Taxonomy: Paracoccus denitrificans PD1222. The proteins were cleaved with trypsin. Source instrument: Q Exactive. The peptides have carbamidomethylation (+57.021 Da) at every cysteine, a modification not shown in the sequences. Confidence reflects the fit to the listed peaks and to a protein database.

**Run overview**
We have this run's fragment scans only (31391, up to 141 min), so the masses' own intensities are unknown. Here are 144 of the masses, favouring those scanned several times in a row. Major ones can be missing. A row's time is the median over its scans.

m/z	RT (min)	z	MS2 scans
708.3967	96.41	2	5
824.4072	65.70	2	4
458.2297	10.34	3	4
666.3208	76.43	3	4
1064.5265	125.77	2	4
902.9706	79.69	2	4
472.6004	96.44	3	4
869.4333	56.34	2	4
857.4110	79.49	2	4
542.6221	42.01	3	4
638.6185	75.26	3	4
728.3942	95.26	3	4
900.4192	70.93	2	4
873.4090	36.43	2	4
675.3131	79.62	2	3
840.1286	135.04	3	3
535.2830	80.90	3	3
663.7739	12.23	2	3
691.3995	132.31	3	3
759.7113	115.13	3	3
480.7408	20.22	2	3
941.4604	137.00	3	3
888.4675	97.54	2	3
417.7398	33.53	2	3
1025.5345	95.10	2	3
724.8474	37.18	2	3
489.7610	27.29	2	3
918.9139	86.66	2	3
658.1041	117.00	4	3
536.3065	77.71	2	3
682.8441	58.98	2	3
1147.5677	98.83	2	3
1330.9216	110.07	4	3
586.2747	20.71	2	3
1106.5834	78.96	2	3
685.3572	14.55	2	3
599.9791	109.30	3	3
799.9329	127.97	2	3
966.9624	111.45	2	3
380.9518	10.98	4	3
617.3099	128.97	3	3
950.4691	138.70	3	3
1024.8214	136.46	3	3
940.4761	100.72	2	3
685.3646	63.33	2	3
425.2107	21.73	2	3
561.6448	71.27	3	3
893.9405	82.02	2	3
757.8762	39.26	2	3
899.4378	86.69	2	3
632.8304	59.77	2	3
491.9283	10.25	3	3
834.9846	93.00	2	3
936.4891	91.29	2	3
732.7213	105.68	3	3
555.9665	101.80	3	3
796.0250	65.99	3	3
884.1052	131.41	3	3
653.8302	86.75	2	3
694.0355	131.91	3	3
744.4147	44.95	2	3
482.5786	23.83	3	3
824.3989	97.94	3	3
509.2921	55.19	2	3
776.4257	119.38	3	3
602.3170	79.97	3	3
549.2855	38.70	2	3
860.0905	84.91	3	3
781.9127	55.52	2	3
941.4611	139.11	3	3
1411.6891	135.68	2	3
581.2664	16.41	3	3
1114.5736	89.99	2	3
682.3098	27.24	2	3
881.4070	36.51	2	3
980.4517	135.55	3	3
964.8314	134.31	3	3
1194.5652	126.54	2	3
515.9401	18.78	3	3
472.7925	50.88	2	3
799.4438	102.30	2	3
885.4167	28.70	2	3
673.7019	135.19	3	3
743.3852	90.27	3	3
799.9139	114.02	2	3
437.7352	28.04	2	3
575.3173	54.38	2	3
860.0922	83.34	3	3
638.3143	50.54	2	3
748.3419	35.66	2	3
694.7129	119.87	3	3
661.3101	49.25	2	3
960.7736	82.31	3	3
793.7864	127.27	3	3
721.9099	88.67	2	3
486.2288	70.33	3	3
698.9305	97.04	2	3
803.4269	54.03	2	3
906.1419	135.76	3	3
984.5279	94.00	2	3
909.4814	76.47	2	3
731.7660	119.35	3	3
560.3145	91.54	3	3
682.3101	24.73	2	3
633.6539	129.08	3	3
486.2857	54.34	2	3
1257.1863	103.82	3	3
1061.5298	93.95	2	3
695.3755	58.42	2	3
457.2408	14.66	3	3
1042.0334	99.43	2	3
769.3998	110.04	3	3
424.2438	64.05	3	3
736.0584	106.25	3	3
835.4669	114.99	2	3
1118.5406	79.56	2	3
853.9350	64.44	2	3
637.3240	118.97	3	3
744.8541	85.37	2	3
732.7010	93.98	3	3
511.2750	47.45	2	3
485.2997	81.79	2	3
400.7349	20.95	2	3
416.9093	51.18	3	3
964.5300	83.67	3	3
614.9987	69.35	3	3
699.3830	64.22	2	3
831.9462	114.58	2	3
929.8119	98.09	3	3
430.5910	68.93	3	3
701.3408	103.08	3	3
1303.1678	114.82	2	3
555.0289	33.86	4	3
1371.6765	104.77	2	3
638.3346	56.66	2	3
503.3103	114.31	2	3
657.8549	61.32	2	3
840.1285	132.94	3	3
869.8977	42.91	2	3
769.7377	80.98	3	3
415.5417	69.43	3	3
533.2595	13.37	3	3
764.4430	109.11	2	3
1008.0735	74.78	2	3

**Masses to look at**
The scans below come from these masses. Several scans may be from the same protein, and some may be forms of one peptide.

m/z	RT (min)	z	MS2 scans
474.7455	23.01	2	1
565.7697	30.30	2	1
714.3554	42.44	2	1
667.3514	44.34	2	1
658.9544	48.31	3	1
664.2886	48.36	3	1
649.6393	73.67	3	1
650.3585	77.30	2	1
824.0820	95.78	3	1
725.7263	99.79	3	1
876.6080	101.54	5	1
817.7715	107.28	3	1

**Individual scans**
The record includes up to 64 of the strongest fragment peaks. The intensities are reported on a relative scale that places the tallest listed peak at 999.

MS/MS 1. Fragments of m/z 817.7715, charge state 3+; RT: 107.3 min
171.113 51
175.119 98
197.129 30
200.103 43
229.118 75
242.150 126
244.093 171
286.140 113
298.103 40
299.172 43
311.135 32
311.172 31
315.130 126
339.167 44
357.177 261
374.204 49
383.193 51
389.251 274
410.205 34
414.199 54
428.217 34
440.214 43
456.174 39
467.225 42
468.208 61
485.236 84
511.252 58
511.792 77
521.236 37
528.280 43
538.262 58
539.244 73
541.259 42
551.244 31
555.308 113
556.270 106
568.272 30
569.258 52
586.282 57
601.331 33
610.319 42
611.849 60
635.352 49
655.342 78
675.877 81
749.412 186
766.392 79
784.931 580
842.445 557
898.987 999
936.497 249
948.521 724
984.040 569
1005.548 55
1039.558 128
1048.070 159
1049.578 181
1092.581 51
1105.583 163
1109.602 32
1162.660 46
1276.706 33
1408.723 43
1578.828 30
Peak identities:
ion	m/z
y1 +R	175.119
y3 +LT	389.251
y5 +PD	601.331
y9^2+	511.792
y10 +S	1109.602
y10^2+	555.308
y11^2+ +I	611.849
y12^2+ +Q	675.877
y13^2+ +F	749.412
y14^2+ +A	784.931
y15^2+ +D	842.445
y16^2+ +L	898.987
y17^2+ +V	948.521
y18^2+ +A	984.040
y19^2+ +Q	1048.070
y20^2+ +D	1105.583
b3 +AGL	242.150
b4 +D	357.177
b5 +Q	485.236
b6 +A	556.270
b7 +V	655.342
y9-NH3	1005.548
y10-NH3	1092.581
y19-NH3^2+	1039.558
b4-H2O	339.167
b5-H2O	467.225
b5-NH3	468.208
b6-H2O	538.262
b6-NH3	539.244
a6	528.280
internal-GL	171.113
internal-QA	200.103
internal-LD	229.118
internal-DQ	244.093
internal-GLD	286.140
internal-QAV	299.172
internal-DQA	315.130
internal-GLDQ	414.199
internal-LDQA	428.217
Candidate peptides:
1. AGLDQAVLDAFQISPAPRPDLTR: 0.99
Source protein: CTP synthase (pyrG, A1B8D4)
Further peaks fit a co-eluting peptide: AGTENLIGIMGFAAAAK [z=2] - b6 586.282, y7 635.352, y8 766.392, y10 936.497, y11 1049.578, y12 1162.660, y13 1276.706

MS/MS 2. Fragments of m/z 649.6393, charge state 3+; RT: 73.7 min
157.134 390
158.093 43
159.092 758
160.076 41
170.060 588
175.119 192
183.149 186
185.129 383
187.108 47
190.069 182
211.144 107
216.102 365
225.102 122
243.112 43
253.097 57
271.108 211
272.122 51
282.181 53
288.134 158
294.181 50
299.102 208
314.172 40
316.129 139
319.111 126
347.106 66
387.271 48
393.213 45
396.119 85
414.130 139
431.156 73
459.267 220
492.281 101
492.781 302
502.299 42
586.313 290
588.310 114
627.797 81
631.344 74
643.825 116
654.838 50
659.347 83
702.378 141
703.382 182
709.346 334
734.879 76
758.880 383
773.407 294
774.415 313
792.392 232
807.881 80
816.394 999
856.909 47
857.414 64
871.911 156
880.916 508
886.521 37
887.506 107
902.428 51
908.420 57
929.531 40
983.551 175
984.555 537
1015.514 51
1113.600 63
Peak identities:
ion	m/z
y1 +R	175.119
y4 +GQV	459.267
y5 +E	588.310
y6 +A	659.347
y8 +EN	902.428
y9 +L	1015.514
y10^2+ +R	586.313
y11^2+ +D	643.825
y12^2+ +M	709.346
y13^2+ +V	758.880
y14^2+ +D	816.394
y15^2+ +E	880.916
b2 +WE	316.129
b3 +D	431.156
y1-NH3	158.093
y14-NH3^2+	807.881
y15-H2O^2+	871.911
a2	288.134
W immonium	159.092
Candidate peptides:
1. WEDVMDRLENAEGQVR: 0.99
Source protein: CTP synthase (pyrG, A1B8D4)
Further peaks fit a co-eluting peptide: ALEPLAAEDIVR [z=2] - b2 185.129, b3 314.172, y3 387.271, y4 502.299, y5 631.344, y6 702.378, y9 983.551

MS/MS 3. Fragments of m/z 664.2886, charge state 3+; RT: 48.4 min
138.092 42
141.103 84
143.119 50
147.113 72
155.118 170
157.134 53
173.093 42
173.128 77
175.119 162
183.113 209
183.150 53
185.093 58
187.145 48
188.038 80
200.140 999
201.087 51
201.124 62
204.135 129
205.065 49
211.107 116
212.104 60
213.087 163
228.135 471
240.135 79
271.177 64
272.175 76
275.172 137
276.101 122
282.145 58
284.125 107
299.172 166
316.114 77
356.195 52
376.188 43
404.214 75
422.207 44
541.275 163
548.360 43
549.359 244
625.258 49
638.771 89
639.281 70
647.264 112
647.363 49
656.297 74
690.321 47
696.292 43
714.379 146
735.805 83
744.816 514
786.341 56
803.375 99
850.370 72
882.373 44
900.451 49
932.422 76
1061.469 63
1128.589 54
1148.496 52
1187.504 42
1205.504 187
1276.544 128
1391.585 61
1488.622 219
Peak identities:
ion	m/z
y1 +K	147.113
y2 +G	204.135
y3 +A	275.172
y3^2+	138.092
y4 +E	404.214
y5 +H	541.275
y6 +D	656.297
y7 +F	803.375
y8 +E	932.422
y9 +E	1061.469
y10 +S	1148.496
y11 +G	1205.504
y12 +A	1276.544
y12^2+	638.771
y13 +D	1391.585
y13^2+	696.292
y14 +P	1488.622
y14^2+	744.816
y17^2+ +AGM[+15.9949]	882.373
b2 +NL	228.135
b3 +A	299.172
b4 +G	356.195
b8	786.341
y6-NH3	639.281
y11-H2O	1187.504
y14-H2O^2+	735.805
y17-CH4SO^2+	850.370
b2-NH3	211.107
b3-NH3	282.145
a2	200.140
a3	271.177
internal-EA-CO	173.093
internal-PD-CO	185.093
internal-EA	201.087
internal-GM[+15.9949]	205.065
internal-PD	213.087
internal-AGM[+15.9949]	276.101
internal-PDA	284.125
Candidate peptides:
1. NLAGM[+15.9949]PDAGSEEFDHEAGK: 0.99
Source protein: CTP synthase (pyrG, A1B8D4)

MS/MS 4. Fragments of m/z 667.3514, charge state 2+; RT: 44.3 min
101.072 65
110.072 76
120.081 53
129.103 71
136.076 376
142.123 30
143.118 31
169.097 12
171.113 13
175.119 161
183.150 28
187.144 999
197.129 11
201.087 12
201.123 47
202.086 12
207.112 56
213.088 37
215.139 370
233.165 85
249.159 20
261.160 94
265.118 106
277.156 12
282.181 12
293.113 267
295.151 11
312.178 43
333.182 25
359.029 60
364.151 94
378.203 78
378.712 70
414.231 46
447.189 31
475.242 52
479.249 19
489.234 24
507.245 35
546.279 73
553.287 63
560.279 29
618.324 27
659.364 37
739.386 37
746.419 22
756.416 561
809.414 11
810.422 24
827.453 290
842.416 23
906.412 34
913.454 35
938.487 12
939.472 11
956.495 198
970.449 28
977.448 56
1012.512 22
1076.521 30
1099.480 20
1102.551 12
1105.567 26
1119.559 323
Peak identities:
ion	m/z
y1 +R	175.119
y2 +H	312.178
y3 +Y	475.242
y4 +A	546.279
y5 +L	659.364
y6 +P	756.416
y6^2+	378.712
y7 +A	827.453
y7^2+	414.231
y8 +E	956.495
y9 +Y	1119.559
y9^2+	560.279
b2 +TI	215.139
b3 +Y	378.203
b4 +E	507.245
y2-NH3	295.151
y6-NH3	739.386
y7-NH3	810.422
y8-H2O	938.487
y8-NH3	939.472
b2-H2O	197.129
b4-H2O	489.234
a2	187.144
a4	479.249
internal-AP	169.097
internal-EA	201.087
internal-IY-CO	249.159
internal-YE-CO	265.118
internal-IY	277.156
internal-APL	282.181
internal-YE	293.113
internal-YEA	364.151
H immonium	110.072
Y immonium	136.076
Candidate peptides:
1. TIYEAPLAYHR: 0.99
Source protein: CTP synthase (pyrG, A1B8D4)

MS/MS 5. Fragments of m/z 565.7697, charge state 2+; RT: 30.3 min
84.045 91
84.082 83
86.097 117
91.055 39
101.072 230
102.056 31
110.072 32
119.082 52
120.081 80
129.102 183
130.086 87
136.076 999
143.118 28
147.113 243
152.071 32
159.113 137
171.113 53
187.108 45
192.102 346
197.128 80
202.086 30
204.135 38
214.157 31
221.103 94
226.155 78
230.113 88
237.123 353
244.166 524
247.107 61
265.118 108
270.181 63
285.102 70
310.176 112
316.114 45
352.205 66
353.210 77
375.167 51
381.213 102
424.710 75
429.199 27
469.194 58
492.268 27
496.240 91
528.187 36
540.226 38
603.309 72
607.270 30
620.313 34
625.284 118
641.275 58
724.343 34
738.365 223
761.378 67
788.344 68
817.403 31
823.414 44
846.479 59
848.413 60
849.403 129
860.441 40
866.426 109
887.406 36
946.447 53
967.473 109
Peak identities:
ion	m/z
y1 +K	147.113
y2 +Y	310.176
y3 +A	381.213
y4 +D	496.240
y5 +E	625.284
y6 +L	738.365
y7 +Q	866.426
y8 +T	967.473
b2 +YT	265.118
y1-H2O	129.102
y1-NH3	130.086
y5-H2O	607.270
y7-H2O	848.413
y7-NH3	849.403
y7-H2O^2+	424.710
b2-H2O	247.107
b3-H2O	375.167
a2	237.123
internal-TQ	230.113
internal-EDA	316.114
internal-LEDA	429.199
E-H2O immonium	84.045
K-NH3 immonium	84.082
L/I immonium	86.097
Q immonium	101.072
E immonium	102.056
Y immonium	136.076
Candidate peptides:
1. YTQLEDAYK: 0.99
Source protein: CTP synthase (pyrG, A1B8D4)

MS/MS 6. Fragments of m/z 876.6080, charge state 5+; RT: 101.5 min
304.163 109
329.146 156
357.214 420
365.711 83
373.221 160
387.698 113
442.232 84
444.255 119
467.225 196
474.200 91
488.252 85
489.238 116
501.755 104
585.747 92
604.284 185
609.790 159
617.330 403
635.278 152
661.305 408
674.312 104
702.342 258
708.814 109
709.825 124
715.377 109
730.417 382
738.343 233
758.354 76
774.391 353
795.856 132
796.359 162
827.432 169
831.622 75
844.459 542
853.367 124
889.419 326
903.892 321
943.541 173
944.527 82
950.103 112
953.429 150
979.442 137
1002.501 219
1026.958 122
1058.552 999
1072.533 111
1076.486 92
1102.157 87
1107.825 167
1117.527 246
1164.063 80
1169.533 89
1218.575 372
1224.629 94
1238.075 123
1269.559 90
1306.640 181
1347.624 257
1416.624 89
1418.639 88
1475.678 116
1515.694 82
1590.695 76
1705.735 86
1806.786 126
Peak identities:
ion	m/z
y2 +ER	304.163
y3 +Y	467.225
y4 +H	604.284
y5 +G	661.305
y6 +L	774.391
y6^2+	387.698
y7 +D	889.419
y8 +L	1002.501
y8^2+	501.755
y9 +D	1117.527
y10 +T	1218.575
y10^2+	609.790
y11 +E	1347.624
y11^2+	674.312
y12 +A	1418.639
y12^2+	709.825
y13 +G	1475.678
y13^2+	738.343
y14 +D	1590.695
y14^2+	795.856
y15 +D	1705.735
y15^2+	853.367
y16 +T	1806.786
y16^2+	903.892
y17^2+ +V	953.429
y18^2+ +F	1026.958
y19^2+ +V	1076.486
y21^2+ +GE	1169.533
y25^3+	950.103
y30^3+	1107.825
b3 +KLD	357.214
b5 +PY	617.330
b6 +L	730.417
b6^2+	365.711
b7 +N	844.459
b9 +VD	1058.552
b21^2+	1164.063
b7-NH3	827.432
internal-NVD	329.146
internal-LNVD	442.232
internal-PGTMS	474.200
internal-PYLN	488.252
internal-LDPY	489.238
internal-PYLNVD	702.342
y14^2+ isotope	796.359
Candidate peptides:
1. KLDPYLNVDPGTMSPFEHGEVFVTDDGAETDLDLGHYER: 0.99
Source protein: CTP synthase (pyrG, A1B8D4)
Further peaks fit a co-eluting peptide: ELGFSFDELAEAAPTR [z=2] - y3 373.221, y4 444.255, y7 715.377, y10 1072.533

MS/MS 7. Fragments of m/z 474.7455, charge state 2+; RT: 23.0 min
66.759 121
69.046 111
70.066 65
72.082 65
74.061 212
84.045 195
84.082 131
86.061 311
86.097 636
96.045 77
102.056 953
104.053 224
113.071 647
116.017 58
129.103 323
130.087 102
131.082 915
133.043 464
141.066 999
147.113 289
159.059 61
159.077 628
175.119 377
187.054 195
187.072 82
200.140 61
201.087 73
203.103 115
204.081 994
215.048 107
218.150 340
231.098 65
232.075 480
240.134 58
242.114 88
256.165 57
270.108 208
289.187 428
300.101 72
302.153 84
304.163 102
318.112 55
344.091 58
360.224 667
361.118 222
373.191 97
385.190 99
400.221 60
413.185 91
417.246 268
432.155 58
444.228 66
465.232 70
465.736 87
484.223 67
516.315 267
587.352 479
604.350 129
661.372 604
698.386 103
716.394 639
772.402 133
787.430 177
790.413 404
Peak identities:
ion	m/z
y1 +K	147.113
y2 +A	218.150
y3 +A	289.187
y4 +A	360.224
y6 +MI	604.350
y7 +G	661.372
y8 +E	790.413
b2 +GT	159.077
y1-H2O	129.103
y1-NH3	130.087
y2-H2O	200.140
y8-H2O	772.402
b2-H2O	141.066
b3-H2O	270.108
a2	131.082
prec-H2O^2+	465.736
internal-EG	187.072
internal-TE-CO	203.103
internal-TE	231.098
internal-IAA	256.165
internal-EGM-H2O	300.101
internal-GMI	302.153
internal-EGM	318.112
internal-GMIA	373.191
T immonium	74.061
E-H2O immonium	84.045
K-NH3 immonium	84.082
L/I immonium	86.097
E immonium	102.056
M immonium	104.053
Candidate peptides:
1. GTEGMIAAAK: 0.99
Source protein: CTP synthase (pyrG, A1B8D4)

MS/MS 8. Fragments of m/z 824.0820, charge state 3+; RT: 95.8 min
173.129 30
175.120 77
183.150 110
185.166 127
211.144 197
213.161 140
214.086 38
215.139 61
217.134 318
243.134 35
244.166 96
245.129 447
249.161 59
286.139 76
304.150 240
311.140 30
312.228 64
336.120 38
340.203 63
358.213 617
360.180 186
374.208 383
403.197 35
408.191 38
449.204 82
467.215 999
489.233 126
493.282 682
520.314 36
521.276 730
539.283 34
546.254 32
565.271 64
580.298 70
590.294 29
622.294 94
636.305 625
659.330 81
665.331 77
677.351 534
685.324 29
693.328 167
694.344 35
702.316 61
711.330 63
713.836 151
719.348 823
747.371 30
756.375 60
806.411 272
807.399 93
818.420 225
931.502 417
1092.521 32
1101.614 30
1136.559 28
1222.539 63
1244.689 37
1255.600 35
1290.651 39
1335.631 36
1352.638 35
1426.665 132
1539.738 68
Peak identities:
ion	m/z
y1 +R	175.120
y5	565.271
y6 +G	622.294
y7 +P	719.348
y7^2+	360.180
y8 +V	818.420
y9 +I	931.502
y11 +GI	1101.614
b2 +LE	243.134
b8	807.399
b12	1255.600
b13^2+ +N	685.324
b14 +G	1426.665
b14^2+	713.836
b15 +I	1539.738
y7-NH3	702.316
a2	215.139
internal-LDG	286.139
internal-DGY	336.120
internal-LDGY	449.204
Candidate peptides:
1. LEGEGAHLLDGYNGIIVPGGFGER: 0.99
Source protein: CTP synthase (pyrG, A1B8D4)

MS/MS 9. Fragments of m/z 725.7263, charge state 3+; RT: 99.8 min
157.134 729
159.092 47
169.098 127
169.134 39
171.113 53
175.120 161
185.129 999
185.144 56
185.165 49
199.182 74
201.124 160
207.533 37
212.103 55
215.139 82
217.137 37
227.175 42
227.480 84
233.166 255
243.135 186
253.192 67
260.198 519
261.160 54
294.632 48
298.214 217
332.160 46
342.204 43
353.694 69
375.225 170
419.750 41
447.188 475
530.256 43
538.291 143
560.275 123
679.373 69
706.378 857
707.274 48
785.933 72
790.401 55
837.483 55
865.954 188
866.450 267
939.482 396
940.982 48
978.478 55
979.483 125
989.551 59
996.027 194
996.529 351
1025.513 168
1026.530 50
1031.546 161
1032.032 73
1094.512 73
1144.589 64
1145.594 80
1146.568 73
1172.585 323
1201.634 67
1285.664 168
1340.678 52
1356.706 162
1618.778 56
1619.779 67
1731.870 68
Peak identities:
ion	m/z
y2 +LK	260.198
y3 +D	375.225
y4 +Y	538.291
y6 +PA	706.378
y6^2+	353.694
y11	1201.634
y12^2+ +R	679.373
y14^2+ +NV	785.933
y15^2+ +C	865.954
y16^2+ +F	939.482
y17^2+ +L	996.027
y18^2+ +A	1031.546
b2 +IA	185.129
b3 +L	298.214
b12	1356.706
a2	157.134
internal-PA	169.098
internal-AV	171.113
internal-LF-CO	233.166
internal-LF	261.160
internal-PAY	332.160
internal-PAYD	447.188
internal-PAYDL	560.275
y15^2+ isotope	866.450
y17^2+ isotope	996.529
Candidate peptides:
1. IALFCNVRPDAVIPAYDLK: 0.99
Source protein: CTP synthase (pyrG, A1B8D4)

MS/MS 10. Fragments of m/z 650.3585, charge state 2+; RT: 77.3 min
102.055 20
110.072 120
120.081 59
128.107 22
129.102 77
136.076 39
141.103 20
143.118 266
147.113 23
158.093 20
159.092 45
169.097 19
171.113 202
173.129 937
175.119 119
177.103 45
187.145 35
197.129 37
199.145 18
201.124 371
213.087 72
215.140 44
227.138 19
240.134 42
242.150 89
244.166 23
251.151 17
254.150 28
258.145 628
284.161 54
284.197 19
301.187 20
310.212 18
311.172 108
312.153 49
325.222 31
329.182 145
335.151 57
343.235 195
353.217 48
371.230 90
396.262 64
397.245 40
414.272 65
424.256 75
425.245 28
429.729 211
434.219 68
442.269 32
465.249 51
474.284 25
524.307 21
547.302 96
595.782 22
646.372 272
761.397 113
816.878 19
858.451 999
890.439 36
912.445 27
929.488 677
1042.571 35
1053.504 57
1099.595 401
Peak identities:
ion	m/z
y1 +R	175.119
y2 +C	335.151
y3 +V	434.219
y4 +L	547.302
y5 +V	646.372
y6 +D	761.397
y7 +P	858.451
y7^2+	429.729
y8 +A	929.488
y8^2+	465.249
y9 +I	1042.571
y10 +G	1099.595
b2 +SI	201.124
b3 +G	258.145
b4 +I	371.230
b5 +A	442.269
y1-NH3	158.093
b3-H2O	240.134
b4-H2O	353.217
b5-H2O	424.256
a2	173.129
a4	343.235
a5	414.272
internal-AP-CO	141.103
internal-IG-CO	143.118
internal-AP	169.097
internal-IG	171.113
internal-PD	213.087
internal-GIA	242.150
internal-IGI	284.197
internal-PDVLV	524.307
Candidate peptides:
1. SIGIAPDVLVCR: 0.65
2. SIGLAPDVLVCR: 0.35
Source protein: CTP synthase (pyrG, A1B8D4)

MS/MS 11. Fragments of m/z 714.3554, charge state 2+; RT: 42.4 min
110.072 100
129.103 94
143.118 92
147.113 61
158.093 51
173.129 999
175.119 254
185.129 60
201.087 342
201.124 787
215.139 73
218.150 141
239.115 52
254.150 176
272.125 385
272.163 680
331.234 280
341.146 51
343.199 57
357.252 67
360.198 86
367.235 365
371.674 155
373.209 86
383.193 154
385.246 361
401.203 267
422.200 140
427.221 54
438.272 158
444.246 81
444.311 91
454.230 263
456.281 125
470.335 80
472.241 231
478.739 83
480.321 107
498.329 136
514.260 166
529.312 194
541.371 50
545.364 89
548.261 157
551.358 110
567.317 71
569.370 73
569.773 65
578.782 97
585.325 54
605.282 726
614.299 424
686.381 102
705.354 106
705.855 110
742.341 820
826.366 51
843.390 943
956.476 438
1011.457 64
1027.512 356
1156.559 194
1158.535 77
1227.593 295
Peak identities:
ion	m/z
y1 +R	175.119
y3 +AN	360.198
y5 +GM	548.261
y6 +G	605.282
y7 +H	742.341
y7^2+	371.674
y8 +T	843.390
y8^2+	422.200
y9 +L	956.476
y9^2+	478.739
y10 +A	1027.512
y10^2+	514.260
y11 +E	1156.559
y11^2+	578.782
y12 +A	1227.593
y12^2+	614.299
b2 +SI	201.124
b3 +A	272.163
b4 +E	401.203
b5 +A	472.241
b6 +L	585.325
y1-NH3	158.093
y8-NH3	826.366
y11-H2O^2+	569.773
b3-H2O	254.150
b4-H2O	383.193
b5-H2O	454.230
b6-H2O	567.317
a2	173.129
a4	373.209
a5	444.246
prec-H2O^2+	705.354
internal-IA	185.129
internal-AE	201.087
internal-LT	215.139
internal-TH	239.115
internal-AEA	272.125
H immonium	110.072
prec-H2O^2+ isotope	705.855
Candidate peptides:
1. SIAEALTHGGMANR: 0.99
Source protein: CTP synthase (pyrG, A1B8D4)

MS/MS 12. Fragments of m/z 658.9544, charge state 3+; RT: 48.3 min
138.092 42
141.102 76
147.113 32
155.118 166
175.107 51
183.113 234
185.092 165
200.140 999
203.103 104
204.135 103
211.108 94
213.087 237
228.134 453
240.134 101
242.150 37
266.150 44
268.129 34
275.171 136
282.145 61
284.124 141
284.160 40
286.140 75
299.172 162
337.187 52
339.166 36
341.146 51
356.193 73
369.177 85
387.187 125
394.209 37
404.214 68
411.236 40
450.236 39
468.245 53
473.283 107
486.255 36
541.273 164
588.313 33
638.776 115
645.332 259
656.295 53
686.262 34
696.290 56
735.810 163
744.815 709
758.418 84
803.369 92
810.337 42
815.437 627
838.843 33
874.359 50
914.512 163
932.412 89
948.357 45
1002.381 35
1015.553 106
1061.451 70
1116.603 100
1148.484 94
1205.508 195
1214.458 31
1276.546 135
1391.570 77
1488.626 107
Compared with scan 3, this peptide measures about 16.00 Da lighter. Shared peaks include that scan's y10, y11, y12, y12^2+, y13, y13^2+, y14 and y14^2+. Moved by the same mass, divided by the ion's charge: scan 3's y17^2+ to 874.359.
Peak identities:
ion	m/z
y1 +K	147.113
y2 +G	204.135
y3 +A	275.171
y3^2+	138.092
y4 +E	404.214
y5 +H	541.273
y6 +D	656.295
y7 +F	803.369
y8 +E	932.412
y9 +E	1061.451
y10 +S	1148.484
y11 +G	1205.508
y12 +A	1276.546
y12^2+	638.776
y13 +D	1391.570
y13^2+	696.290
y14 +P	1488.626
y14^2+	744.815
y15^2+ +M	810.337
y16^2+ +G	838.843
y17^2+ +A	874.359
b2 +NL	228.134
b3 +A	299.172
b4 +G	356.193
y4-NH3	387.187
y14-H2O^2+	735.810
b2-NH3	211.108
b3-NH3	282.145
b4-NH3	339.166
a2	200.140
internal-PD-CO	185.092
internal-PD	213.087
internal-LAG	242.150
internal-PDA	284.124
internal-PDAG	341.146
Candidate peptides:
1. NLAGMPDAGSEEFDHEAGK: 0.99
Source protein: CTP synthase (pyrG, A1B8D4)

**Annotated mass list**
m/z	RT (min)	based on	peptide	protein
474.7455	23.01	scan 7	GTEGMIAAAK	pyrG
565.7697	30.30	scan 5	YTQLEDAYK	pyrG
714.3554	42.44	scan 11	SIAEALTHGGMANR	pyrG
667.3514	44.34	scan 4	TIYEAPLAYHR	pyrG
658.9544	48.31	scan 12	NLAGMPDAGSEEFDHEAGK	pyrG
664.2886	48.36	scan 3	NLAGM[+15.9949]PDAGSEEFDHEAGK	pyrG
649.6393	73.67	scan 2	WEDVMDRLENAEGQVR	pyrG
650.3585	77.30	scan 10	SIGIAPDVLVCR (I or L uncertain)	pyrG
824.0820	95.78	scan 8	LEGEGAHLLDGYNGIIVPGGFGER	pyrG
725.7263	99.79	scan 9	IALFCNVRPDAVIPAYDLK	pyrG
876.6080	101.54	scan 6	KLDPYLNVDPGTMSPFEHGEVFVTDDGAETDLDLGHYER	pyrG
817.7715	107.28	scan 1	AGLDQAVLDAFQISPAPRPDLTR	pyrG

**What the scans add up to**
- Scans 1, 2, 3, 4, 5, 6, 7, 8, 9, 10, 11 and 12: 11 peptides of CTP synthase (pyrG, A1B8D4). These scans cover residues 39-77, 199-210, 223-291, 298-320, 333-366 and 392-410 of its 547 residues.